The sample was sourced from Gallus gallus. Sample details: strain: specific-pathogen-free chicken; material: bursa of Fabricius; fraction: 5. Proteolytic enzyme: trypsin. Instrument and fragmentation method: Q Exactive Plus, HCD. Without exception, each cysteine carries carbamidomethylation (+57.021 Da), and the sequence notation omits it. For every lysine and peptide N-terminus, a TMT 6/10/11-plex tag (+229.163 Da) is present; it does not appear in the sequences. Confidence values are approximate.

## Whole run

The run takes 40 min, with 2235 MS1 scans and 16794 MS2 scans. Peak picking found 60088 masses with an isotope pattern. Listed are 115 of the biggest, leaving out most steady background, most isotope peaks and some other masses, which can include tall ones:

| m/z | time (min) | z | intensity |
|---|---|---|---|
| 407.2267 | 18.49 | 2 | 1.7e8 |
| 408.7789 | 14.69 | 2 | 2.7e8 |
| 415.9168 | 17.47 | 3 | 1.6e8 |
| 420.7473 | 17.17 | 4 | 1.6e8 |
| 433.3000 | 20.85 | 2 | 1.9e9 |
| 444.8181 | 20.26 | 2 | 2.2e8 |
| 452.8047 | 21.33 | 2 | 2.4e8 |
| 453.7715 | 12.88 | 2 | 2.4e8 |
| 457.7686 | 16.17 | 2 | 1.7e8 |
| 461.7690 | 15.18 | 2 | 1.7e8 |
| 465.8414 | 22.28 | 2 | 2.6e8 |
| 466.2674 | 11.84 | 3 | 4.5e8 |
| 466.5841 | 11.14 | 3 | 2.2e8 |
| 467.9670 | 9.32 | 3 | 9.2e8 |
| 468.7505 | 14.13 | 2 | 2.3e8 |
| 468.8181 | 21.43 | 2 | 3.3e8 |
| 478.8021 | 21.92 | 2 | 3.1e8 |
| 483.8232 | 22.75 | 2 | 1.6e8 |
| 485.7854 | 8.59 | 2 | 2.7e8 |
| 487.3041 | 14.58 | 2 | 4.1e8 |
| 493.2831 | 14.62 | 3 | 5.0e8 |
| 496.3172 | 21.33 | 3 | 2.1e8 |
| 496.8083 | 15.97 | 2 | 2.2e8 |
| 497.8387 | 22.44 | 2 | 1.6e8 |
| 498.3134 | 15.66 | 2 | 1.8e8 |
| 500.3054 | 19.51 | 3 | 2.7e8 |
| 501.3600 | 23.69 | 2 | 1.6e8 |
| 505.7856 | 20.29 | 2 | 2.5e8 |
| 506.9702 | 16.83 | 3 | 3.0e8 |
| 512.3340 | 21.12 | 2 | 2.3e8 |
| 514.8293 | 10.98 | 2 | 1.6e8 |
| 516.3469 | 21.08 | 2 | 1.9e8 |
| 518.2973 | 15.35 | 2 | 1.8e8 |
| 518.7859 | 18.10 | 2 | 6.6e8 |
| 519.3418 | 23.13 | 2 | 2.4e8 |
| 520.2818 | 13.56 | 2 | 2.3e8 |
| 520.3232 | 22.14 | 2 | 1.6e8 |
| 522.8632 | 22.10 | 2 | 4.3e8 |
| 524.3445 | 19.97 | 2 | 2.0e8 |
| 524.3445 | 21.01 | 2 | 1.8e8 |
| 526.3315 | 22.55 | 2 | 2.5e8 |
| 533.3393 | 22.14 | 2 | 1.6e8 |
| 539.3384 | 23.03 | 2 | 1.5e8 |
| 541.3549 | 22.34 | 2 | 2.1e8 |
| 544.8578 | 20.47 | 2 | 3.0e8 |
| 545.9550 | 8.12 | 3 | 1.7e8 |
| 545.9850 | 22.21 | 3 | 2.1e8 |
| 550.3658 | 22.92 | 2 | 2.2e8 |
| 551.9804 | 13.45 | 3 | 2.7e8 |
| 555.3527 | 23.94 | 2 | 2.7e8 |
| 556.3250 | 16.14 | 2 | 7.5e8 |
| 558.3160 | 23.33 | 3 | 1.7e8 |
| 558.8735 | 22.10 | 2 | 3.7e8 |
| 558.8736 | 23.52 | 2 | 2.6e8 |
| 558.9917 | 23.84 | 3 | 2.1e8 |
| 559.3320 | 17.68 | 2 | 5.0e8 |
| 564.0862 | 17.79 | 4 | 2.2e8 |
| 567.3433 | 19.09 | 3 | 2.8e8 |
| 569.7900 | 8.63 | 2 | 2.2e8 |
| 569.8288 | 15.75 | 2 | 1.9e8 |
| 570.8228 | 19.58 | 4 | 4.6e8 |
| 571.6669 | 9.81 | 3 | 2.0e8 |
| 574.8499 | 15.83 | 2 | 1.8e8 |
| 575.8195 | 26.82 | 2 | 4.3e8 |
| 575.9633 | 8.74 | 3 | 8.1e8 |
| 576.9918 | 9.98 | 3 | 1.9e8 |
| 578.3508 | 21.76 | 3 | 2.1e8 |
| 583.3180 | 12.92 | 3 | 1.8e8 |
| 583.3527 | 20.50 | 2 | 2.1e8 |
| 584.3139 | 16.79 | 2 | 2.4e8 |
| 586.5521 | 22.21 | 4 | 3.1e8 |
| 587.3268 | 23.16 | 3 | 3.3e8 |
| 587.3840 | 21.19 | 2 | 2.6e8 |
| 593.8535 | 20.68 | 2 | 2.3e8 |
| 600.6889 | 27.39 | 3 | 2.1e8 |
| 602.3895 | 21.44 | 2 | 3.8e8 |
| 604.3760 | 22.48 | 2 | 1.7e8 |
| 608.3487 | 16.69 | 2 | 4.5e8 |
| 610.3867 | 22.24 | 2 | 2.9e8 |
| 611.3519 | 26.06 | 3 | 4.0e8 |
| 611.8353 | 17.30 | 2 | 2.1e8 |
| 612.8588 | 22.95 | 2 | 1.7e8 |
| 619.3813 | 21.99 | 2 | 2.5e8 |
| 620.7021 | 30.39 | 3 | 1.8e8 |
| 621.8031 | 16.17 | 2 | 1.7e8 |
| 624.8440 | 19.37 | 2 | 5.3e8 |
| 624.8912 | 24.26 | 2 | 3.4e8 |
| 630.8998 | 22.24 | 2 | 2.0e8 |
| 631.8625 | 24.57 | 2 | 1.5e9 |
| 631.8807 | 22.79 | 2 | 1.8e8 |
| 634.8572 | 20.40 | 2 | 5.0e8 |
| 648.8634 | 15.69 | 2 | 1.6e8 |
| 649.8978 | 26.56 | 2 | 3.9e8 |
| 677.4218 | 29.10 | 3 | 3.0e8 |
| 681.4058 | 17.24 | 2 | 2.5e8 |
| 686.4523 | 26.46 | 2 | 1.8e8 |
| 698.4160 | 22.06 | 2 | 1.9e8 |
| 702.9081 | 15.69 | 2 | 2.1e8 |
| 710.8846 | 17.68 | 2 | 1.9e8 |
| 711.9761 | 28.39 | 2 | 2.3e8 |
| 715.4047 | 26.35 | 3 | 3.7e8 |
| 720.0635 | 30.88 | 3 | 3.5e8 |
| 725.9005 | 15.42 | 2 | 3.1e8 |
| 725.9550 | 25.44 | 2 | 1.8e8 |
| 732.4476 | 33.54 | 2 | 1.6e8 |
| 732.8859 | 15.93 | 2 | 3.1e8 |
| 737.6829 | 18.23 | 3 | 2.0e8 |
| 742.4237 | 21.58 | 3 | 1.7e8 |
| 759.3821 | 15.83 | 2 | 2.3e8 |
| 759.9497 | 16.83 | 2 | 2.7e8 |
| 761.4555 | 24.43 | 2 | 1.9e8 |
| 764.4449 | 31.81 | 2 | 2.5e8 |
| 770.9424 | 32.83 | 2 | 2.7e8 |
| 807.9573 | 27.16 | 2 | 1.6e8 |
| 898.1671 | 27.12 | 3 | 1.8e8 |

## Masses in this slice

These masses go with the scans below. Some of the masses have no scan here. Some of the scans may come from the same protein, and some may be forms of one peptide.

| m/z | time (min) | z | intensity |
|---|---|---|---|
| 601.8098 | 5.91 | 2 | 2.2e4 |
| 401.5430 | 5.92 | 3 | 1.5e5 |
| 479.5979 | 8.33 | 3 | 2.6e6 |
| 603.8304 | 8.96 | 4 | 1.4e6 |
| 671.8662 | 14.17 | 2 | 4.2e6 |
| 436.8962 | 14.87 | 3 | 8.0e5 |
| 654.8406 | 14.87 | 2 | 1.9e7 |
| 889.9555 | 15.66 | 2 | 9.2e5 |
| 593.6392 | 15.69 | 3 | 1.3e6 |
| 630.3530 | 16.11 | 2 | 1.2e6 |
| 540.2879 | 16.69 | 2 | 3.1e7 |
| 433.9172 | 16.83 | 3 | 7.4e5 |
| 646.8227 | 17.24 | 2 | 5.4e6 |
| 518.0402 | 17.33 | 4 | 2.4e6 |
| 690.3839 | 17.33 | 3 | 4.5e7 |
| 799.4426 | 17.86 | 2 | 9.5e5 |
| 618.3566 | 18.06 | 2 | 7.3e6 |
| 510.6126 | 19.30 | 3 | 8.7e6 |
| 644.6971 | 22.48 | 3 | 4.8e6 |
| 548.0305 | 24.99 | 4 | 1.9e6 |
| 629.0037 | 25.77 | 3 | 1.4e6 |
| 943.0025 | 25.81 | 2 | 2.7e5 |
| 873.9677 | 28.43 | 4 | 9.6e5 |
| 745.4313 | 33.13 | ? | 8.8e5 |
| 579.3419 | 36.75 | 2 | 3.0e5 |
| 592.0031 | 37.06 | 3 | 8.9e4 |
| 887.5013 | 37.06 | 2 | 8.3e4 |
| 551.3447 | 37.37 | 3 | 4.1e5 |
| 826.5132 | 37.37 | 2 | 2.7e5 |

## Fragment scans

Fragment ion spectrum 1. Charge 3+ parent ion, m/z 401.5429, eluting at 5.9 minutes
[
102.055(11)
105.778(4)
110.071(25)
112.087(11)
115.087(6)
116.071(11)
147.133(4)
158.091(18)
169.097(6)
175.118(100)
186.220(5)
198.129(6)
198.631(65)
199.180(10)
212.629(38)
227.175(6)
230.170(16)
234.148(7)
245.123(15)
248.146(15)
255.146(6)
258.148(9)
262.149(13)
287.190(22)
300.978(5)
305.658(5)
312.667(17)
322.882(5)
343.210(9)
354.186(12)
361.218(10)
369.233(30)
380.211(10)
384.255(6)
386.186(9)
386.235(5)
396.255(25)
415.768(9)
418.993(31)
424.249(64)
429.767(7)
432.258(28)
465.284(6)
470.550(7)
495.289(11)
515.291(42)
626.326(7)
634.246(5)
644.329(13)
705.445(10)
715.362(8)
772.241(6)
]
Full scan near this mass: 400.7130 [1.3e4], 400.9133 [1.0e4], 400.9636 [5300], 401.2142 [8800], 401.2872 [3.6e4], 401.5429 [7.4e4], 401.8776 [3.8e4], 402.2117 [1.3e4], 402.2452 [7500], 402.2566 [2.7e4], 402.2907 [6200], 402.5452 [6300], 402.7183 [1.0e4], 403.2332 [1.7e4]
Fragment ions:
immonium E	102.055
immonium H	110.071
immonium R-NH3	112.087
y1-NH3	158.091
y1	175.118
b2++	212.629
cleaved tag	230.170
y2-NH3	245.123
b3++	248.146
y2	262.149
b1	287.190
b4++	312.667
y3-H2O	343.210
y3	361.218
precursor-CH4SO+++	380.211
b5++	386.186
a2	396.255
b2	424.249
y4	432.258
b3	495.289
y5-CH4SO	515.291
Interpretation: GHAEM[+15.9949]AVSR [very strong]
From: KIAA0930 (KIAA0930, F1NX74)

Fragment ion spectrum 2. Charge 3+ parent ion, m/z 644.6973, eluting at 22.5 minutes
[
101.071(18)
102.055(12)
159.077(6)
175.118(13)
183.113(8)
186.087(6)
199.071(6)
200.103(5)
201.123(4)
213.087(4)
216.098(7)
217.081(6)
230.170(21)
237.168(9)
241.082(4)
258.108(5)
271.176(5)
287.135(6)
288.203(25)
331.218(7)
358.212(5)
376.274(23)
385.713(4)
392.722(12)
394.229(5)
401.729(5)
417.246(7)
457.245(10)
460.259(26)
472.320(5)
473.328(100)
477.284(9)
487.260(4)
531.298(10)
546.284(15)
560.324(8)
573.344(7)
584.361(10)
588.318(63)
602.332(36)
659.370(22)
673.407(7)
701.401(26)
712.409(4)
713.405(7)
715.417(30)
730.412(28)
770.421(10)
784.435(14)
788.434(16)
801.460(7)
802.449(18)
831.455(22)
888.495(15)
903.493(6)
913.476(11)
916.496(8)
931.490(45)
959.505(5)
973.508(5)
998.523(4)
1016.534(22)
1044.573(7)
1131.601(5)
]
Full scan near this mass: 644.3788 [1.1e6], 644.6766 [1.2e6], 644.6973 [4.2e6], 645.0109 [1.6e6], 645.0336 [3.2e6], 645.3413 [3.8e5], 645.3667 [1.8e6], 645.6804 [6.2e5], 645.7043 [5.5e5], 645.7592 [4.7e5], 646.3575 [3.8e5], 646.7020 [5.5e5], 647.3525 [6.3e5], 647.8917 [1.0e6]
Fragment ions:
immonium Q	101.071
immonium E	102.055
internal SA	159.077
internal LS-H2O	183.113
internal SE-H2O	199.071
internal AQ	200.103
internal LS	201.123
internal SE	217.081
cleaved tag	230.170
y2++	237.168
internal QE	258.108
internal SAQ	287.135
b1	331.218
y1	376.274
y5-NH3++	392.722
b2	460.259
y2	473.328
b3	531.298
y3-H2O	584.361
b4	602.332
y4-NH3	713.405
b5	715.417
b6-H2O	784.435
y5	801.460
b6	802.449
y6	888.495
a7	903.493
b7-H2O	913.476
b7	931.490
b8	1044.573
b9	1131.601
Interpretation: TEAALSEISAQEPK [very strong]
From: CHM, Rab escort protein 1 (CHM, A0A8V0YYT2)

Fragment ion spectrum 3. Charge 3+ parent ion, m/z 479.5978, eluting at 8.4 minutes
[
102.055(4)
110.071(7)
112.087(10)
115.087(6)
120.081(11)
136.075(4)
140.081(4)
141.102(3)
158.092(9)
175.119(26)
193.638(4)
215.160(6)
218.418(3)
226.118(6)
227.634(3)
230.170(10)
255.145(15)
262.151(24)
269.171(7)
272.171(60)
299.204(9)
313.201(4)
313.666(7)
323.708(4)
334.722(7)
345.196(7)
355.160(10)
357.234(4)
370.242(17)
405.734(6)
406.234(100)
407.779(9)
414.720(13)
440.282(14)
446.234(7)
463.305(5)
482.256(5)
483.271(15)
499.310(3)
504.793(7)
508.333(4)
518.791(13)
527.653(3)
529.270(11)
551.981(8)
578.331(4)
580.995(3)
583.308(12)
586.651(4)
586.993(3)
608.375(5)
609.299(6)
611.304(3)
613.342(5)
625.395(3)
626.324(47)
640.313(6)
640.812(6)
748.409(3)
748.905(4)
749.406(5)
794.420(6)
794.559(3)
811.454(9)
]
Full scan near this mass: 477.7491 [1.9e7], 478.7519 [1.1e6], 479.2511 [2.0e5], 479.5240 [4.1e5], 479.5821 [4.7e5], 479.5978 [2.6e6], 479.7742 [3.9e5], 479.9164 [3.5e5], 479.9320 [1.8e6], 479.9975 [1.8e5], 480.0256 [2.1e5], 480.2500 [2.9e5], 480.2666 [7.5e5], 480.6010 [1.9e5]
Fragment ions:
immonium E	102.055
immonium R-NH3	112.087
y1-NH3	158.092
y1	175.119
b1++	193.638
internal PGA	226.118
cleaved tag	230.170
y2-NH3	255.145
b3-NH3++	269.171
y2	272.171
b4++	313.201
y6++	313.666
internal PAAD	355.160
b6++	406.234
b2-NH3	440.282
b8++	483.271
b9++	518.791
y5	529.270
b10++	583.308
b4-NH3	608.375
y6-NH3	609.299
b4	625.395
y6	626.324
b6	811.454
Interpretation: RAPAADPGAEPR [very strong]
From: Kinase (ITPKA, F1NXP1)

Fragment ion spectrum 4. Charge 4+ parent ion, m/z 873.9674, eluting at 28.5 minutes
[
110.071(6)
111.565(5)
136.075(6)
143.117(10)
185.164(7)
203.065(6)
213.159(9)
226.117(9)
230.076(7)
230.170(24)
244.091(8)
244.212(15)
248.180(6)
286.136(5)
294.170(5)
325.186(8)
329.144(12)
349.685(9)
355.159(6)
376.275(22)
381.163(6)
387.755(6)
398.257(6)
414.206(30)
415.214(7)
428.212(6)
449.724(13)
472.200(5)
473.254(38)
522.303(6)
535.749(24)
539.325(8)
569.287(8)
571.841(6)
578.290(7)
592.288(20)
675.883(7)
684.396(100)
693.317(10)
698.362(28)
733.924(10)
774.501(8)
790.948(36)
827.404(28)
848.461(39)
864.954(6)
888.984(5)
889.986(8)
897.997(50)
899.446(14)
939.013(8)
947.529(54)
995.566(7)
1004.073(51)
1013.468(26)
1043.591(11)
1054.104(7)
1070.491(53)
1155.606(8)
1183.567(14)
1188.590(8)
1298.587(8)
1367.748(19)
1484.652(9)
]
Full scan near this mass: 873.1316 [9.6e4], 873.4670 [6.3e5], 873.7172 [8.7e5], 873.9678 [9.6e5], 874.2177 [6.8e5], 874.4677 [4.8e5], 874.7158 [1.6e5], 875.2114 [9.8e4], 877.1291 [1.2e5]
Fragment ions:
internal VI-CO	185.164
internal DS	203.065
internal VI	213.159
internal QP	226.117
internal DN	230.076
cleaved tag	230.170
internal ADG	244.091
internal DGI	286.136
internal VPQ	325.186
internal QEA	329.144
internal PQE	355.159
y1	376.275
y4++	387.755
internal IDSV	415.214
internal VVDN	428.212
b2	473.254
y7++	522.303
y8++	571.841
y10-NH3++	675.883
y10++	684.396
b4	698.362
y11++	733.924
y4	774.501
y12++	790.948
b5	827.404
y13++	848.461
y14-H2O++	888.984
y14++	897.997
y15-NH3++	939.013
y15++	947.529
y16-NH3++	995.566
y16++	1004.073
b7	1013.468
y7	1043.591
b8	1070.491
b9	1183.567
b10	1298.587
Interpretation: DQPQEADGIDSVIVVDNVPQVGPDRLEK selected as M+2 [very strong]
From: Eukaryotic translation initiation factor 3 subunit B (EIF3B, A0A8V0ZC55)

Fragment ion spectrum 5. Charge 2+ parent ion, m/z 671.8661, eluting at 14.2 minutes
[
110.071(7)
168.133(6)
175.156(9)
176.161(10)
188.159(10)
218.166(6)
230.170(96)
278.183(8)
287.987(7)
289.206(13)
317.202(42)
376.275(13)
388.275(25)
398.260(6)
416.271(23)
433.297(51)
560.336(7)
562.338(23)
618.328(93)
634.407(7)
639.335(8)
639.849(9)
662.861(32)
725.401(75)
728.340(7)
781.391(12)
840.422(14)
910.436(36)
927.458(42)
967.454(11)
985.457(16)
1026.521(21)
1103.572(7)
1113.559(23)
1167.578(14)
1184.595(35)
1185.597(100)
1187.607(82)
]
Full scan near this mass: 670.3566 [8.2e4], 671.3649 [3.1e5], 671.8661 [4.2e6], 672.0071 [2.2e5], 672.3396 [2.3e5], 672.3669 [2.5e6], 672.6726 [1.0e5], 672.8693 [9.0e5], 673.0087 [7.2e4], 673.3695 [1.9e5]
Fragment ions:
cleaved tag	230.170
a1	289.206
b1	317.202
y1	376.275
a2	388.275
b2-H2O	398.260
b2	416.271
y2	433.297
y3	562.338
b4	618.328
precursor-H2O++	662.861
y4	725.401
b5	781.391
y5	840.422
b6	910.436
y6	927.458
b7	967.454
y7	1026.521
Interpretation: SVSDYEGK [very strong]
From: Protein disulfide-isomerase (P4HB, P09102)

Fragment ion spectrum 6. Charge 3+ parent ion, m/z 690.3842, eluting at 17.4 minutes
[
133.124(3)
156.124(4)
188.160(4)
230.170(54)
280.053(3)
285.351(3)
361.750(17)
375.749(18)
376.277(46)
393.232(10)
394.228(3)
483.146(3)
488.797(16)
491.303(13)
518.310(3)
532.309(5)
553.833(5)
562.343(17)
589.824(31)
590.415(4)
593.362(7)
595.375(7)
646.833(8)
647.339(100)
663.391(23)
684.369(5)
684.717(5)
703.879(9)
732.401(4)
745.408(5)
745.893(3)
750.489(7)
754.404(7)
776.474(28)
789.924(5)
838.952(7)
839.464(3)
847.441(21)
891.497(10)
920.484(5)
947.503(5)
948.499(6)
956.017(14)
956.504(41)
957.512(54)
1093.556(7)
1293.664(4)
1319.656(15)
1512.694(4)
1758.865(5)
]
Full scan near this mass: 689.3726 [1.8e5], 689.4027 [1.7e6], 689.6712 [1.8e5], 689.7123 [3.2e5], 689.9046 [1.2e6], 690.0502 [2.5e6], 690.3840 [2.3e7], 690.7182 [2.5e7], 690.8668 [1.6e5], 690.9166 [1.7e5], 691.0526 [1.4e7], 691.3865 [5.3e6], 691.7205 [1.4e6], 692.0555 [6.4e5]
Fragment ions:
cleaved tag	230.170
b2++	375.749
y1	376.277
b1	393.232
b4++	488.797
y2	491.303
b5++	532.309
y3	562.343
b6++	589.824
b7++	647.339
y4	663.391
precursor-H2O+++	684.369
precursor-NH3+++	684.717
b8++	703.879
b9-H2O++	745.408
b9-NH3++	745.893
b2	750.489
b9++	754.404
y5	776.474
b10++	789.924
y11++	838.952
b11++	847.441
y6	891.497
y8	1093.556
b7	1293.664
y10	1319.656
Interpretation: YKPESDDLTADK [very strong]
From: Protein disulfide-isomerase (P4HB, P09102)

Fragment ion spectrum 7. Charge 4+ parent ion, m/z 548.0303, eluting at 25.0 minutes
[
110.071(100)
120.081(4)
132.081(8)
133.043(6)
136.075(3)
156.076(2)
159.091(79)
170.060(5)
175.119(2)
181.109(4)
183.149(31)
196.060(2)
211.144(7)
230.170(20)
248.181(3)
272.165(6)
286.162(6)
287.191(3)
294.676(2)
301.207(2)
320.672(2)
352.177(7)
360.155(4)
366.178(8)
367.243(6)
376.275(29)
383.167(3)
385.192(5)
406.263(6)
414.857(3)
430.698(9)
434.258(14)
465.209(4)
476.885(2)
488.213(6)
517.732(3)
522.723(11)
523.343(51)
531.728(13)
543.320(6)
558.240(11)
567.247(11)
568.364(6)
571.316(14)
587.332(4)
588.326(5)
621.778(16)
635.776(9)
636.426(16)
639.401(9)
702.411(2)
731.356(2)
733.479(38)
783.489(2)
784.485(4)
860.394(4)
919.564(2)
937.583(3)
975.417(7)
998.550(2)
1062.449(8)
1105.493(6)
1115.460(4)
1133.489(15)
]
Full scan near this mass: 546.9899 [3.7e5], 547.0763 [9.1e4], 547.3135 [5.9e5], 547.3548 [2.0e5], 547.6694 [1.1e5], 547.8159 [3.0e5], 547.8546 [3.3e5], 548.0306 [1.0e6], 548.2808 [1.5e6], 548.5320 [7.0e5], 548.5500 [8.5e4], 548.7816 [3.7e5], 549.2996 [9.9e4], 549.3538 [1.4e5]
Fragment ions:
immonium H	110.071
immonium F	120.081
immonium C(cam)	133.043
immonium W	159.091
internal PI-CO	183.149
internal PI	211.144
cleaved tag	230.170
b3++	286.162
b1	287.191
b4++	366.178
y4++	367.243
y1	376.275
a2	406.263
b5++	430.698
b2	434.258
b6++	488.213
b7-H2O++	522.723
y2	523.343
b7++	531.728
a3	543.320
b8-H2O++	558.240
b8++	567.247
b3	571.316
b9++	635.776
y3	636.426
y4	733.479
b5	860.394
y5	919.564
b6	975.417
b7	1062.449
a8	1105.493
b8	1133.489
Interpretation: GFHCEN[+0.9840]SAHWPIFK [very strong]
From: Eukaryotic translation initiation factor 3 subunit B (EIF3B, A0A8V0ZC55)

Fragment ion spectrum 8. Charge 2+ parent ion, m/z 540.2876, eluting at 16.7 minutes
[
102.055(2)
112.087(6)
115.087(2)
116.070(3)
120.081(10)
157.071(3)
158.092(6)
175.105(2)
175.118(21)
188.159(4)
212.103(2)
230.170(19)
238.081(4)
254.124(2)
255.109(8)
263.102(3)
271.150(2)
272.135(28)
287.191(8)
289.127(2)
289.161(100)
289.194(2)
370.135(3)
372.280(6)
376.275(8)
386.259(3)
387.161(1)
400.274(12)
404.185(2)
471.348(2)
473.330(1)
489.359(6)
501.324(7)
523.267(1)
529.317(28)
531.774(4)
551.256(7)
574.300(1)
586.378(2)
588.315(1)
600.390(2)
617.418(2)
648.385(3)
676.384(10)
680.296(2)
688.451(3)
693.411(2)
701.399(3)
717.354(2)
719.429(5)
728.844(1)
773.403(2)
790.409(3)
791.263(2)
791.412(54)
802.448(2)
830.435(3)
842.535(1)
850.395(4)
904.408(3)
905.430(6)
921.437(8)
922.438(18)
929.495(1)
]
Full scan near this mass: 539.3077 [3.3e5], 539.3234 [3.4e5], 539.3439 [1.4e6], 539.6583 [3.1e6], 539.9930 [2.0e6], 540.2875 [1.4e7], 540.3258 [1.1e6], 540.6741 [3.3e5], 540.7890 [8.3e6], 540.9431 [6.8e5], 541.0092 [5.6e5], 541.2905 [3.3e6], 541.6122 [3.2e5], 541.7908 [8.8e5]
Fragment ions:
immonium E	102.055
immonium R-NH3	112.087
immonium F	120.081
y1-NH3	158.092
y1	175.118
cleaved tag	230.170
internal FD	263.102
y2-H2O	271.150
y2-NH3	272.135
b1	287.191
y2	289.161
a2	372.280
y3-NH3	387.161
b2	400.274
y3	404.185
a3	501.324
b3	529.317
precursor-NH3++	531.774
y4	551.256
a4	648.385
b4	676.384
y5	680.296
b5-H2O	773.403
b5	791.412
Interpretation: GLEFDNR [very strong]
From: Thimet oligopeptidase (THOP1, A0A8V1A9D7)

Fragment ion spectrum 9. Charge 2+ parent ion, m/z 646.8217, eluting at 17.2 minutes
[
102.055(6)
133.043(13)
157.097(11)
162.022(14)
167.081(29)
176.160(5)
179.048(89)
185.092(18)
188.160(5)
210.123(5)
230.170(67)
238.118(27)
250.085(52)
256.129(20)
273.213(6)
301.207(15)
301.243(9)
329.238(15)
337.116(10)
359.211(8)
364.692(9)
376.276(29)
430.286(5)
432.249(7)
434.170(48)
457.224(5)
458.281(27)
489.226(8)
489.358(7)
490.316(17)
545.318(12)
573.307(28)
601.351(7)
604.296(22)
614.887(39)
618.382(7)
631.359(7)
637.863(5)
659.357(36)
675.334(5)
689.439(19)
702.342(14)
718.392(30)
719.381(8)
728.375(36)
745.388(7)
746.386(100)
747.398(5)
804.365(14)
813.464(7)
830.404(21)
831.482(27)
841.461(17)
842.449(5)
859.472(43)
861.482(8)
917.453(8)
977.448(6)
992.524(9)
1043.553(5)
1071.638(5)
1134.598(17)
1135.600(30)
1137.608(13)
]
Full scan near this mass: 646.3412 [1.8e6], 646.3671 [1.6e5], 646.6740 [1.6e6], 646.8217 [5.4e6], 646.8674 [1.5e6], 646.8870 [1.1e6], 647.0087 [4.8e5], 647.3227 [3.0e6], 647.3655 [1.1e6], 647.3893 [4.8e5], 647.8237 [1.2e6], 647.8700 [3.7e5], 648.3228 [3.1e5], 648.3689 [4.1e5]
Fragment ions:
immonium E	102.055
immonium C(cam)	133.043
internal PS-CO	157.097
internal PS-H2O	167.081
y1	179.048
internal PS	185.092
cleaved tag	230.170
internal PSA-H2O	238.118
y2	250.085
internal PSA	256.129
a1	301.243
b1	329.238
y3	337.116
a2	430.286
y4	434.170
b2	458.281
b3	545.318
a4	631.359
b4	659.357
a5	718.392
b5-H2O	728.375
b5	746.386
a6	831.482
b6-H2O	841.461
b6-NH3	842.449
b6	859.472
b8	1043.553
Interpretation: VESNSLPSAC [very strong]
From: Thimet oligopeptidase (THOP1, A0A8V1A9D7)
Likely co-fragmented peptide: AMGDAEIK (2+, m/z 646.87): y1 376.276, b2 432.249, y2 489.358, b4 604.296, b5 675.334, y4 689.439, y6 861.482, b7 917.453, y7 992.524

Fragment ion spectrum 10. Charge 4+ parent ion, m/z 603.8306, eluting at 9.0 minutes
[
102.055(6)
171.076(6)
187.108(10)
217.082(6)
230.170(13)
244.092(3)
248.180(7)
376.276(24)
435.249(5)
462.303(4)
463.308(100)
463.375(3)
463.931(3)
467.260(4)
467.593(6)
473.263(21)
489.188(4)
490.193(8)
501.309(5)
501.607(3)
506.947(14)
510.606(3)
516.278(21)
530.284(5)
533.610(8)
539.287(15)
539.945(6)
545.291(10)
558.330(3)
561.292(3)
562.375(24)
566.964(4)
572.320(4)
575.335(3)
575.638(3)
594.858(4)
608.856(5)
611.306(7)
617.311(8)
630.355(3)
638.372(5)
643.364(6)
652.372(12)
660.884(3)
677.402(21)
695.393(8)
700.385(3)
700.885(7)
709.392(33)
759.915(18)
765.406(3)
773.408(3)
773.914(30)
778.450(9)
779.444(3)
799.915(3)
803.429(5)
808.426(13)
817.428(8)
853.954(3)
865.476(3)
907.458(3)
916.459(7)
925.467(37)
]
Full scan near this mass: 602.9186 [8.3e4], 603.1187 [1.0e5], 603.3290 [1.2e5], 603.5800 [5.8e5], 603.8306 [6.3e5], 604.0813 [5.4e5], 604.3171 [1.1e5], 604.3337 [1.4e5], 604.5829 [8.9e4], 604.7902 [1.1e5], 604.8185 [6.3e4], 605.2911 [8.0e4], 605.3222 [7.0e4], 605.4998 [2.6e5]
Fragment ions:
immonium E	102.055
internal VS	187.108
internal ES	217.082
cleaved tag	230.170
internal EN	244.092
y1	376.276
b7+++	435.249
y2	463.308
b8+++	473.263
b4++	501.309
b9+++	516.278
b10+++	545.291
b5++	558.330
y3	562.375
b6++	608.856
b12+++	617.311
b7-H2O++	643.364
b7++	652.372
y4	677.402
b8-H2O++	700.385
b8-NH3++	700.885
b8++	709.392
b9-NH3++	765.406
b9++	773.914
y5	778.450
b10-H2O++	808.426
b10++	817.428
y6	865.476
b12-H2O++	916.459
b12++	925.467
Interpretation: KREENTSNESTDVSK selected as M+1 [very strong]
From: histone acetyltransferase (EP300, A0A8V0YJ98)

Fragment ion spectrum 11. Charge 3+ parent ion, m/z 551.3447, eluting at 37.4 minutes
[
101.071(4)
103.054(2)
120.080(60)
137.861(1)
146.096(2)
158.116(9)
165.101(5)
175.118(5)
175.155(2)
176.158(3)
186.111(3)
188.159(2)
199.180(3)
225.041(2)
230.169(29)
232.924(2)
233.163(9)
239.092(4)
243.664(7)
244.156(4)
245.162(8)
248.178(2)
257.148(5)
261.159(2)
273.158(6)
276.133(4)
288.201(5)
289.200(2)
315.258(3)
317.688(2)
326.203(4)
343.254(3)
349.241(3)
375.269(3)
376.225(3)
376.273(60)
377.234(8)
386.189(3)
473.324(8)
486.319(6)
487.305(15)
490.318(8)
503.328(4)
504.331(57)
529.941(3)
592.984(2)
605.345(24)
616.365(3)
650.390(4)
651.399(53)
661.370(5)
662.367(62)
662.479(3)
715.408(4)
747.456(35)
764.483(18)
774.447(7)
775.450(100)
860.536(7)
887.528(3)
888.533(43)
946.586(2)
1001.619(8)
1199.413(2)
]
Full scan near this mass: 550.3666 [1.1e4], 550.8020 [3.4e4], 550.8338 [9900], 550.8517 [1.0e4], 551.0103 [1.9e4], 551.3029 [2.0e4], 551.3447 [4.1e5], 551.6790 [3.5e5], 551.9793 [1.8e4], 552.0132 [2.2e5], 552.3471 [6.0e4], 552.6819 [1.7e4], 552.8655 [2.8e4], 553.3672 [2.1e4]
Fragment ions:
immonium Q	101.071
immonium F	120.080
cleaved tag	230.169
internal LF-CO	233.163
y2-NH3++	244.156
internal LF	261.159
internal FQ	276.133
y3-NH3++	317.688
y3++	326.203
a1	349.241
y1	376.273
b1	377.234
y2-H2O	486.319
y2-NH3	487.305
b2	490.318
y2	504.331
b3	605.345
y3	651.399
b4	662.367
y4-NH3	747.456
y4	764.483
b5	775.450
y5-NH3	860.536
b6	888.533
b7	1001.619
Interpretation: FLDGLILFQK [very strong]
From: Interferon regulatory factor 5 (IRF5, A0A8V0XUG9)

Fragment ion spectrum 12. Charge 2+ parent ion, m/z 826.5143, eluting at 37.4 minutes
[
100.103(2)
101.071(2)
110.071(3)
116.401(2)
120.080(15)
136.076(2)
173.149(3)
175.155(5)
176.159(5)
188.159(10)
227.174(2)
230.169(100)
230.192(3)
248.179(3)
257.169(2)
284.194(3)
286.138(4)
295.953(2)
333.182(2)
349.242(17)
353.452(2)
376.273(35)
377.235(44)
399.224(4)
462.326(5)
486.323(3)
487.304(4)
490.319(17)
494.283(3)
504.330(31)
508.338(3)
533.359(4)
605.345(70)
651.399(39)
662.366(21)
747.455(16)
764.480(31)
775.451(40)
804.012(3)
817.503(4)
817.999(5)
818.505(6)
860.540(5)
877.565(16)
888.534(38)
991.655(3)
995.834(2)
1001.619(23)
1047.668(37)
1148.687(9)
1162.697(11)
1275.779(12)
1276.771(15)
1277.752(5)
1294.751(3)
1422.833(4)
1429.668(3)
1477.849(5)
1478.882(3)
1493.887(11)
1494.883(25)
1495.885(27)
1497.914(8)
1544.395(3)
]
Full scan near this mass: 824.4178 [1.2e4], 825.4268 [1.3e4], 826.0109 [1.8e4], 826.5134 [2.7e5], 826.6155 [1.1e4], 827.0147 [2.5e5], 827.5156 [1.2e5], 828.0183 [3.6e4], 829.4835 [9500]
The same neutral mass as scan 11, at another charge and at about the same time. The peaks in common include that scan's b4, b5, b6, b7, y1, y2, y3 and y4.
Fragment ions:
immonium Q	101.071
immonium F	120.080
internal LI	227.174
cleaved tag	230.169
internal GLI	284.194
internal LDG	286.138
a1	349.242
y1	376.273
b1	377.235
internal LDGL	399.224
a2	462.326
y2-H2O	486.323
y2-NH3	487.304
b2	490.319
y2	504.330
b3	605.345
y3	651.399
b4	662.366
y4-NH3	747.455
y4	764.480
b5	775.451
precursor-H2O++	817.503
precursor-NH3++	817.999
precursor-NH3++ isotope	818.505
y5-NH3	860.540
y5	877.565
b6	888.534
b7	1001.619
y7	1047.668
b8	1148.687
y8	1162.697
y9	1275.779
y9 isotope	1276.771
Interpretation: FLDGLILFQK [very strong]
From: Interferon regulatory factor 5 (IRF5, A0A8V0XUG9)

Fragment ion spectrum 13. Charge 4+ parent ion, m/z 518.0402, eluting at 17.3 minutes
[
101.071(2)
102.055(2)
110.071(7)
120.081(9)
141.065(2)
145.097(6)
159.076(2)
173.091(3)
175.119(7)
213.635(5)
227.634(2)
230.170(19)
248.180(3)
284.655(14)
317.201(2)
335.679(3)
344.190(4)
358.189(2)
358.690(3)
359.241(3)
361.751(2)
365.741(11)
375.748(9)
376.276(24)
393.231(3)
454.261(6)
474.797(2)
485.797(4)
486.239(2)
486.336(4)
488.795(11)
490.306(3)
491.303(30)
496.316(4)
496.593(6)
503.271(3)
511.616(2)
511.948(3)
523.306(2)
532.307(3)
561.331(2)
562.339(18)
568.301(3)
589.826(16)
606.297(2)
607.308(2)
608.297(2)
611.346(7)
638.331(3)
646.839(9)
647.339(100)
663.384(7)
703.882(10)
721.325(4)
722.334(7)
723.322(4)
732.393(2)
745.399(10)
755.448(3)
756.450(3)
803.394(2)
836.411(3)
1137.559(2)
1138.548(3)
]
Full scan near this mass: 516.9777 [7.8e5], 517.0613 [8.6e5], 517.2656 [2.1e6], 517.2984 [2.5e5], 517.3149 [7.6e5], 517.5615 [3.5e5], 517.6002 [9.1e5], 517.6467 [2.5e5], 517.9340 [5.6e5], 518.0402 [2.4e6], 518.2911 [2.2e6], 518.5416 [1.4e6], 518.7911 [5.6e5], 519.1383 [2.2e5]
Same neutral mass as scan 6, in a different charge state and at about the same time. The peaks in common include scan 6's b5++, b6++, b7++, b8++, y1, y2, y3 and y4.
Fragment ions:
immonium E	102.055
internal TA-CO	145.097
internal TA	173.091
cleaved tag	230.170
b2++	375.748
y1	376.276
b1	393.231
b4++	488.795
y2	491.303
b5-H2O++	523.306
b5++	532.307
y3	562.339
b6++	589.826
b7-H2O++	638.331
b7++	647.339
y4	663.384
b8++	703.882
b9-H2O++	745.399
Interpretation: YKPESDDLTADK [very strong]
From: Protein disulfide-isomerase (P4HB, P09102)

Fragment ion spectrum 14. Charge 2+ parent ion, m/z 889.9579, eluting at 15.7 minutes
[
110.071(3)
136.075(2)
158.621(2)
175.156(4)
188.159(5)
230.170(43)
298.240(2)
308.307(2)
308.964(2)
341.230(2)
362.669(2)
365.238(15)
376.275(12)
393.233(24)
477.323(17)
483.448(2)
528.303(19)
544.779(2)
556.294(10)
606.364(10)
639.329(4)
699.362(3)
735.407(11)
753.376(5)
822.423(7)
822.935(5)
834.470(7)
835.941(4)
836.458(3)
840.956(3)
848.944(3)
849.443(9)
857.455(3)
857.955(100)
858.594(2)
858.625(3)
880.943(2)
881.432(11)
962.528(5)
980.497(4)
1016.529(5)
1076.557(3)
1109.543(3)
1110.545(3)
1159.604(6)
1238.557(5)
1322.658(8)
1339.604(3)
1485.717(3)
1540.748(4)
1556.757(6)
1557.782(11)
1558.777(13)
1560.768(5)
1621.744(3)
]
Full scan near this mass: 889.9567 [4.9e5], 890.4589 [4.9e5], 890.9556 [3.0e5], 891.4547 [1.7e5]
Fragment ions:
immonium Y	136.075
cleaved tag	230.170
a1	365.238
y1	376.275
b1	393.233
y2	477.323
a2	528.303
b2	556.294
y3	606.364
b3-CH4SO	639.329
y4	735.407
b4-CH4SO	753.376
y5	834.470
precursor-CH4SO++	857.955
precursor-H2O++	880.943
precursor-NH3++	881.432
y6	962.528
b6-CH4SO	980.497
b7-CH4SO	1109.543
b7-CH4SO isotope	1110.545
Interpretation: YYM[+15.9949]NQVEETK [very strong]
From: Thimet oligopeptidase (THOP1, A0A8V1A9D7)

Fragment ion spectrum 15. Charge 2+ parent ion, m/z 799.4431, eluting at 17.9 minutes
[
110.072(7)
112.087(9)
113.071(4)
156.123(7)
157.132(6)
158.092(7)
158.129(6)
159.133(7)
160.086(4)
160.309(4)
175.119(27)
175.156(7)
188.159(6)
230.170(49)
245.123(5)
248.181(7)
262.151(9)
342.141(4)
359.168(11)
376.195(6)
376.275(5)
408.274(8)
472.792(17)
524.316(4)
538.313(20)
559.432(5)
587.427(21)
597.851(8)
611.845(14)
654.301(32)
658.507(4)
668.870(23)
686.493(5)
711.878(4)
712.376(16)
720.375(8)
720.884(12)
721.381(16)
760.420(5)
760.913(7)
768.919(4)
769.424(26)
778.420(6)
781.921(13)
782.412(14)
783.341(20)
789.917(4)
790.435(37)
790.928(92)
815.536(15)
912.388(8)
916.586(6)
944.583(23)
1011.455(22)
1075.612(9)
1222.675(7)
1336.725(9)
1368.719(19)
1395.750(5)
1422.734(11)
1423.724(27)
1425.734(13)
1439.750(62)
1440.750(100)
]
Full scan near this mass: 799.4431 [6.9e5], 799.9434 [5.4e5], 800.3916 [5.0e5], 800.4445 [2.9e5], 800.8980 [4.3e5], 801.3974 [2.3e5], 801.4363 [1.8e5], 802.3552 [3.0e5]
Fragment ions:
immonium R-NH3	112.087
y1-NH3	158.092
y1	175.119
cleaved tag	230.170
y2-NH3	245.123
y2	262.151
y3-NH3	359.168
y3	376.195
b4++	472.792
b5++	538.313
a1	559.432
b1	587.427
b6++	611.845
y5	654.301
a2	658.507
b7++	668.870
b2	686.493
b8++	712.376
y6	783.341
precursor-H2O++	790.435
precursor-NH3++	790.928
b3	815.536
y7	912.388
a4	916.586
b4	944.583
y8	1011.455
b5	1075.612
b6	1222.675
b7	1336.725
Interpretation: KVEEMFNSR [very strong]
From: Thimet oligopeptidase (THOP1, A0A8V1A9D7)

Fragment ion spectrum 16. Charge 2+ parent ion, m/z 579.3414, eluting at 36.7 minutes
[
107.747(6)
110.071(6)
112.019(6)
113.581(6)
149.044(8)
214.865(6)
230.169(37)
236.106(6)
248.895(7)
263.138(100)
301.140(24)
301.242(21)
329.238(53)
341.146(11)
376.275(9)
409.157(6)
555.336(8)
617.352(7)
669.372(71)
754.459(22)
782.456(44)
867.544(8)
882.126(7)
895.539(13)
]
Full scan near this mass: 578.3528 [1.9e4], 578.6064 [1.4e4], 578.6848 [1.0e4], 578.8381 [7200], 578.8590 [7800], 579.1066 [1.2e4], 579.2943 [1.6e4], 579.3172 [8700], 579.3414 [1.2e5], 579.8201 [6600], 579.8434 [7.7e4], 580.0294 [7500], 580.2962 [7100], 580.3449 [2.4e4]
Fragment ions:
cleaved tag	230.169
y2	263.138
a1	301.242
b1	329.238
internal PEN	341.146
b3	555.336
b4	669.372
a5	754.459
b5	782.456
a6	867.544
b6	895.539
Interpretation: VPENLLPF [very strong]
From: Ubiquitin conjugation factor E4 A (UBE4A, A0A8V0ZZ44)

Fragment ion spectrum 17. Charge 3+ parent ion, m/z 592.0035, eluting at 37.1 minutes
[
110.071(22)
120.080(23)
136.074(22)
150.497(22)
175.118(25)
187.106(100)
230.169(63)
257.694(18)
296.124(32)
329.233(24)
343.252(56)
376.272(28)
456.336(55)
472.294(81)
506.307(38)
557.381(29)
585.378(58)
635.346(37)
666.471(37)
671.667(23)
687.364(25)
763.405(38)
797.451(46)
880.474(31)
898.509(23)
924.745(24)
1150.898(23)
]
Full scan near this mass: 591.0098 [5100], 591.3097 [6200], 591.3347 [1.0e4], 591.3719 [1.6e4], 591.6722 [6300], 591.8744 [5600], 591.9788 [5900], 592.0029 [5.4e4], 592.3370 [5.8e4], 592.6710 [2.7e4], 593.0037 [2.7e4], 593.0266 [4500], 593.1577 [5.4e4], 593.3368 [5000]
Fragment ions:
immonium F	120.080
y1	175.118
cleaved tag	230.169
b1	343.252
b2	472.294
y4	506.307
a3	557.381
b3	585.378
y5	635.346
y6	763.405
b5	797.451
b6	898.509
Interpretation: LEIPDTLQELFAR [very strong]
From: Ral transcription factor IIIC subunit 1 (GTF3C1, A0A8V0ZA51)

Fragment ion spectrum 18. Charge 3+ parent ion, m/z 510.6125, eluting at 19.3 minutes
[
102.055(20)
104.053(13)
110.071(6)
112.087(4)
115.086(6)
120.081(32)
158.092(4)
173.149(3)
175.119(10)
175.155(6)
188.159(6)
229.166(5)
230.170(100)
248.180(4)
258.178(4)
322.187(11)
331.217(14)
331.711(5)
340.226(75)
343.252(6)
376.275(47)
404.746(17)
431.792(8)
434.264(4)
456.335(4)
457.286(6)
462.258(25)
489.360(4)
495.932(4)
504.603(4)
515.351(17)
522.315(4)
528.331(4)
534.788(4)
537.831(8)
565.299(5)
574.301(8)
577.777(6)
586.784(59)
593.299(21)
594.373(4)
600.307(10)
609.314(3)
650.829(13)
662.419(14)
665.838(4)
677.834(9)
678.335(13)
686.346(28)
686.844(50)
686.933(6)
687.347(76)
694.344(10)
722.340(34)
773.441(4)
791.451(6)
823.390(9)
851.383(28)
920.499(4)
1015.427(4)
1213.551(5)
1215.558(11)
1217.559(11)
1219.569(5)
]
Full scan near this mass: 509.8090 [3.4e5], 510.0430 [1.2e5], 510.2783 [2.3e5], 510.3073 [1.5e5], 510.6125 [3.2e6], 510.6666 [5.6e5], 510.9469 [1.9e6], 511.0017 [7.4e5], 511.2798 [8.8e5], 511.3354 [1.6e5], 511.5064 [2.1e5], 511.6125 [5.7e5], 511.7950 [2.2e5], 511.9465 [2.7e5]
Fragment ions:
immonium E	102.055
immonium M	104.053
immonium R-NH3	112.087
immonium F	120.081
cleaved tag	230.170
y2-NH3++	258.178
b1	331.217
y3-NH3++	331.711
y3++	340.226
y1	376.275
y4++	404.746
a2	434.264
b2	462.258
precursor-H2O+++	504.603
y2-NH3	515.351
y6++	534.788
a3	565.299
b7++	577.777
b3	593.299
y7++	600.307
y3-NH3	662.419
a4	694.344
b4	722.340
a5	823.390
b5	851.383
y5-NH3	920.499
Interpretation: TMMEEFRK [very strong]
From: Eukaryotic translation initiation factor 3 subunit B (EIF3B, A0A8V0ZC55)

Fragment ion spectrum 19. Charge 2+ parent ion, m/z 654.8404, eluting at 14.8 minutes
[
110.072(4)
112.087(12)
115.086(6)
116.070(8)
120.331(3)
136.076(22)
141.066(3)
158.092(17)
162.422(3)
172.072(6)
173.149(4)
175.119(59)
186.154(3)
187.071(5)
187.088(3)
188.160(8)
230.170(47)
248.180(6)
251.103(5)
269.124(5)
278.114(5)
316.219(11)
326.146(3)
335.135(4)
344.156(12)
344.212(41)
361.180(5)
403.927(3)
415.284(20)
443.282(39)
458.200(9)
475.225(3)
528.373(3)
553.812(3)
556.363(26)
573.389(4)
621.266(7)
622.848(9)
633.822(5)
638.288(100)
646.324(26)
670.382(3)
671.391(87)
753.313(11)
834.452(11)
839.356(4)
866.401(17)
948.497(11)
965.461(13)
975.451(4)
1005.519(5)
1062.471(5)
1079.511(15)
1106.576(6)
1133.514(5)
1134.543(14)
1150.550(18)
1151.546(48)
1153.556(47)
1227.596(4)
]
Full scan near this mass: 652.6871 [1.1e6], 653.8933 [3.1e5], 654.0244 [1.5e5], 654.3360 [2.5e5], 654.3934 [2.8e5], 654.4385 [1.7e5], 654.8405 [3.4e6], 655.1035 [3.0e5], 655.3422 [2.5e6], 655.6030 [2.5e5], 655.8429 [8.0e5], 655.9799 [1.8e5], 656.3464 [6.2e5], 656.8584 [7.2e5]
Fragment ions:
immonium R-NH3	112.087
immonium Y	136.076
y1-NH3	158.092
internal NG	172.072
y1	175.119
internal GE	187.071
cleaved tag	230.170
internal YN	278.114
a1	316.219
internal YNG	335.135
y3-NH3	344.156
b1	344.212
y3	361.180
a2	415.284
b2	443.282
y4-NH3	458.200
y4	475.225
a3	528.373
b3	556.363
y5-NH3	621.266
y5	638.288
precursor-NH3++	646.324
b4	671.391
y6	753.313
b5	834.452
y7	866.401
b6	948.497
y8	965.461
b7	1005.519
Interpretation: NVIDYNGER [very strong]
From: Protein disulfide-isomerase (P4HB, P09102)

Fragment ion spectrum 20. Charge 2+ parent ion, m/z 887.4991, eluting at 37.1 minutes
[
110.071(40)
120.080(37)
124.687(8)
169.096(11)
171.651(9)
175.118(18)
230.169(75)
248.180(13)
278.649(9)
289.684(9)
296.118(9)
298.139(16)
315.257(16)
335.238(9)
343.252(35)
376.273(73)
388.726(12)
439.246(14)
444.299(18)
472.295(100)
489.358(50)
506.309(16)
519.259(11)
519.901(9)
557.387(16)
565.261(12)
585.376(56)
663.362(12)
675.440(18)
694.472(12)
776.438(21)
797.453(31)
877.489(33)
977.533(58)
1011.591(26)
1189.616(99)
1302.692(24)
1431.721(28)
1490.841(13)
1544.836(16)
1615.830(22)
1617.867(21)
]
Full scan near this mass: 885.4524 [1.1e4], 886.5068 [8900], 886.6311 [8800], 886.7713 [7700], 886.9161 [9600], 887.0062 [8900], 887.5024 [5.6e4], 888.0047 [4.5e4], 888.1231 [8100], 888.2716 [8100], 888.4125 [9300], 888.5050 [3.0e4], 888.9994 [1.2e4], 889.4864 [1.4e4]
Same neutral mass as scan 17, at another charge and at about the same time. Recurring here: that scan's b1, b2, b3, b5, y1 and y4.
Fragment ions:
immonium F	120.080
y1	175.118
cleaved tag	230.169
a1	315.257
b1	343.252
a2	444.299
b2	472.295
y4	506.309
a3	557.387
b3	585.376
b5	797.453
y8	977.533
b7	1011.591
y10	1189.616
y11	1302.692
y12	1431.721
Interpretation: LEIPDTLQELFAR [strong]
From: Ral transcription factor IIIC subunit 1 (GTF3C1, A0A8V0ZA51)

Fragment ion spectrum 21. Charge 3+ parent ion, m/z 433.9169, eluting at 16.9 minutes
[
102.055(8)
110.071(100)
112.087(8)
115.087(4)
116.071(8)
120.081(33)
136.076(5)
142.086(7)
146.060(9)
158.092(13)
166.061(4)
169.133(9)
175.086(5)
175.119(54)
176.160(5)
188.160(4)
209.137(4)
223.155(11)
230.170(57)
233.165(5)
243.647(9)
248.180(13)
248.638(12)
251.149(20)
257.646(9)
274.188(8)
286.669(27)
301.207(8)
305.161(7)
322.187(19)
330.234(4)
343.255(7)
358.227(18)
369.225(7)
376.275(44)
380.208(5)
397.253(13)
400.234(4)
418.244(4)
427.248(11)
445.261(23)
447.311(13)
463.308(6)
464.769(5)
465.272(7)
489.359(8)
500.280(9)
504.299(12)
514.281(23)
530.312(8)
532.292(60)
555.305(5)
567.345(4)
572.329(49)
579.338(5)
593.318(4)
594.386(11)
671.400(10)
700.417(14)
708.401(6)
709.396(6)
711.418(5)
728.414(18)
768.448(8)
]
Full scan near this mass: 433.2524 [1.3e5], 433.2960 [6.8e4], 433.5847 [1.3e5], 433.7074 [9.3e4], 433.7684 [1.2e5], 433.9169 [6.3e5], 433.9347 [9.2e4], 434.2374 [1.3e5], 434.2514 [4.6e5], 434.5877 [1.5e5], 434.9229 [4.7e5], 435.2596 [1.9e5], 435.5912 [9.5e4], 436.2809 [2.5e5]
Fragment ions:
immonium H	110.071
immonium R-NH3	112.087
immonium F	120.081
y1-NH3	158.092
y1	175.119
internal HL-CO	223.155
cleaved tag	230.170
internal HL	251.149
y4++	286.669
y2-NH3	305.161
y2	322.187
a1	330.234
b1	358.227
y3-NH3	418.244
b2-H2O	427.248
b2	445.261
a3	504.299
b3-H2O	514.281
b3	532.292
y4-NH3	555.305
y4	572.329
y5	671.400
a5	700.417
b5	728.414
y6	768.448
Interpretation: QSSPVHLFR [very strong]
From: Rho guanine nucleotide exchange factor 26 (ARHGEF26, A0A8V0XBI4)

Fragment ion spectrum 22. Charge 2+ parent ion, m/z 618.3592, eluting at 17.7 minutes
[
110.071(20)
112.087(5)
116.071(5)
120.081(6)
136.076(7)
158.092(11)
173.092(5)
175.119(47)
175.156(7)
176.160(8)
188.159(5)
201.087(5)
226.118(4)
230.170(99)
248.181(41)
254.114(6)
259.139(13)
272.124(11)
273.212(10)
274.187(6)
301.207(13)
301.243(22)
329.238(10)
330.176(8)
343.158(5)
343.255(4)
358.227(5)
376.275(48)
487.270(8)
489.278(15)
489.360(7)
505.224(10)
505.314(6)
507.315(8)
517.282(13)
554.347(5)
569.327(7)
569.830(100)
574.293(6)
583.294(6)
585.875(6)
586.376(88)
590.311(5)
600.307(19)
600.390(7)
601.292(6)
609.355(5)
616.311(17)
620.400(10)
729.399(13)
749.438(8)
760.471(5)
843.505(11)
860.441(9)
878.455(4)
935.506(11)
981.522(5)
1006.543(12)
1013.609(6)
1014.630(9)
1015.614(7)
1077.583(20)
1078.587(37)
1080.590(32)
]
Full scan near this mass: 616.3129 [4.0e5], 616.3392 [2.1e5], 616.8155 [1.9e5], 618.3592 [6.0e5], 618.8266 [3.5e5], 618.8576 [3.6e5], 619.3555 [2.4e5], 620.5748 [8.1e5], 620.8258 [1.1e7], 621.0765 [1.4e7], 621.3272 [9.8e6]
Fragment ions:
cleaved tag	230.170
a1	273.212
b1	301.207
b2	358.227
y1	376.275
b3	487.270
y2	507.315
precursor-H2O++	609.355
b4	616.311
y3	620.400
b5	729.399
y4	749.438
b6	860.441
y6	935.506
Interpretation: AGEELMK [strong]
From: Protein kinase C and casein kinase substrate in neurons 3 (PACSIN3, A0A3Q2TZM7)

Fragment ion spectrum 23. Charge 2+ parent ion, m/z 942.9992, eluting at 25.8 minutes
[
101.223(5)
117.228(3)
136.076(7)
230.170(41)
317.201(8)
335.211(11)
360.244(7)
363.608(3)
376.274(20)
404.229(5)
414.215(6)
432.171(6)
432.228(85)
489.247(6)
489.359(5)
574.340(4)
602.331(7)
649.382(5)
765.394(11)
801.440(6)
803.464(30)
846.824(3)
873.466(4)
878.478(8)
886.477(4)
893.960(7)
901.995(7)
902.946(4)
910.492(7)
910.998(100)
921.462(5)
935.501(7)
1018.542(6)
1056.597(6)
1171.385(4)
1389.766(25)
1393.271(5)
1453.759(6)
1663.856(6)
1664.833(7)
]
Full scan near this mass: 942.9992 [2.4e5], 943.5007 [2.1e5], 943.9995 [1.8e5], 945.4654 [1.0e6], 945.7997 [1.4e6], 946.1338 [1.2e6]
Fragment ions:
immonium Y	136.076
cleaved tag	230.170
b1	317.201
y1	376.274
a2	404.229
b2-H2O	414.215
b2	432.228
b3	489.247
y2	489.359
a4	574.340
b4	602.331
y3	649.382
b5	765.394
y5	803.464
b6	878.478
precursor-CH4SO++	910.998
b7	935.501
b8-CH4SO	1018.542
y8-CH4SO	1056.597
y11-CH4SO	1389.766
y11	1453.759
Interpretation: SN[+0.9840]GIYLGM[+15.9949]PGCLK [very strong]
From: Endoplasmic reticulum protein 29 (ERP29, F1NRM8)

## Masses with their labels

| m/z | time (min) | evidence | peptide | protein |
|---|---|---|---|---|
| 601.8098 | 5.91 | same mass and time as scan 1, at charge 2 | GHAEM[+15.9949]AVSR | KIAA0930 (F1NX74) |
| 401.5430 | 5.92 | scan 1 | GHAEM[+15.9949]AVSR | KIAA0930 (F1NX74) |
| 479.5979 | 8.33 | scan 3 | RAPAADPGAEPR | ITPKA |
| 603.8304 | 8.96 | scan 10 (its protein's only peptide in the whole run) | KREENTSNESTDVSK selected as M+1 | EP300 (rests on one peptide) |
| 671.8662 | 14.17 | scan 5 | SVSDYEGK | P4HB |
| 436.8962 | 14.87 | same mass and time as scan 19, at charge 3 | NVIDYNGER | P4HB |
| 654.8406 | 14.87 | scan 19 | NVIDYNGER | P4HB |
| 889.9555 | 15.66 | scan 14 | YYM[+15.9949]NQVEETK | THOP1 |
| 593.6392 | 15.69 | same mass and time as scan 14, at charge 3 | YYM[+15.9949]NQVEETK | THOP1 |
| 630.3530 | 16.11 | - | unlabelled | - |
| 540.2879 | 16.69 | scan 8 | GLEFDNR | THOP1 |
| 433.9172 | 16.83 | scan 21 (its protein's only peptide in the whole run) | QSSPVHLFR | ARHGEF26 (rests on one peptide) |
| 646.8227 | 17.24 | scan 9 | VESNSLPSAC | THOP1 |
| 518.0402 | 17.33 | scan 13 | YKPESDDLTADK | P4HB |
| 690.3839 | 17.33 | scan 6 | YKPESDDLTADK | P4HB |
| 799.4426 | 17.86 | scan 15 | KVEEMFNSR | THOP1 |
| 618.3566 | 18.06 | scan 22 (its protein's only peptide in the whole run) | AGEELMK | PACSIN3 (rests on one peptide) |
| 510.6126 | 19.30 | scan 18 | TMMEEFRK | EIF3B |
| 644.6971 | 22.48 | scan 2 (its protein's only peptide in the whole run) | TEAALSEISAQEPK | CHM (rests on one peptide) |
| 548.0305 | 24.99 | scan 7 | GFHCEN[+0.9840]SAHWPIFK | EIF3B |
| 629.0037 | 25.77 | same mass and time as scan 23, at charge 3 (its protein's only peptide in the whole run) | SN[+0.9840]GIYLGM[+15.9949]PGCLK | ERP29 (rests on one peptide) |
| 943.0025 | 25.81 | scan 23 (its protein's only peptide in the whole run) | SN[+0.9840]GIYLGM[+15.9949]PGCLK | ERP29 (rests on one peptide) |
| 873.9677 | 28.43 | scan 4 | DQPQEADGIDSVIVVDNVPQVGPDRLEK selected as M+2 | EIF3B |
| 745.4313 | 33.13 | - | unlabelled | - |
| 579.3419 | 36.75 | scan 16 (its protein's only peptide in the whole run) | VPENLLPF | UBE4A (rests on one peptide) |
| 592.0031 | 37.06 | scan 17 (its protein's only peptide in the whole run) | LEIPDTLQELFAR | GTF3C1 (rests on one peptide) |
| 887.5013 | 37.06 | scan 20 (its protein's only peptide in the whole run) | LEIPDTLQELFAR | GTF3C1 (rests on one peptide) |
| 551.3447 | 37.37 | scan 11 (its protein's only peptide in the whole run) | FLDGLILFQK | IRF5 (rests on one peptide) |
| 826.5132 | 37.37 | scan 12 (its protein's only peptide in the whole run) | FLDGLILFQK | IRF5 (rests on one peptide) |

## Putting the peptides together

- Scans 4, 7 and 18: 3 peptides of Eukaryotic translation initiation factor 3 subunit B (EIF3B, A0A8V0ZC55). These scans cover residues 159-186, 401-414 and 736-743 of its 798 residues.
- Scans 5, 6, 13 and 19: 3 peptides of Protein disulfide-isomerase (P4HB, P09102). These scans cover residues 269-276, 332-343 and 458-466 of its 515 residues.
- Scans 8, 9, 14 and 15: 4 peptides of Thimet oligopeptidase (THOP1, A0A8V1A9D7). These scans cover residues 237-245, 323-329, 337-346 and 677-686 of its 686 residues.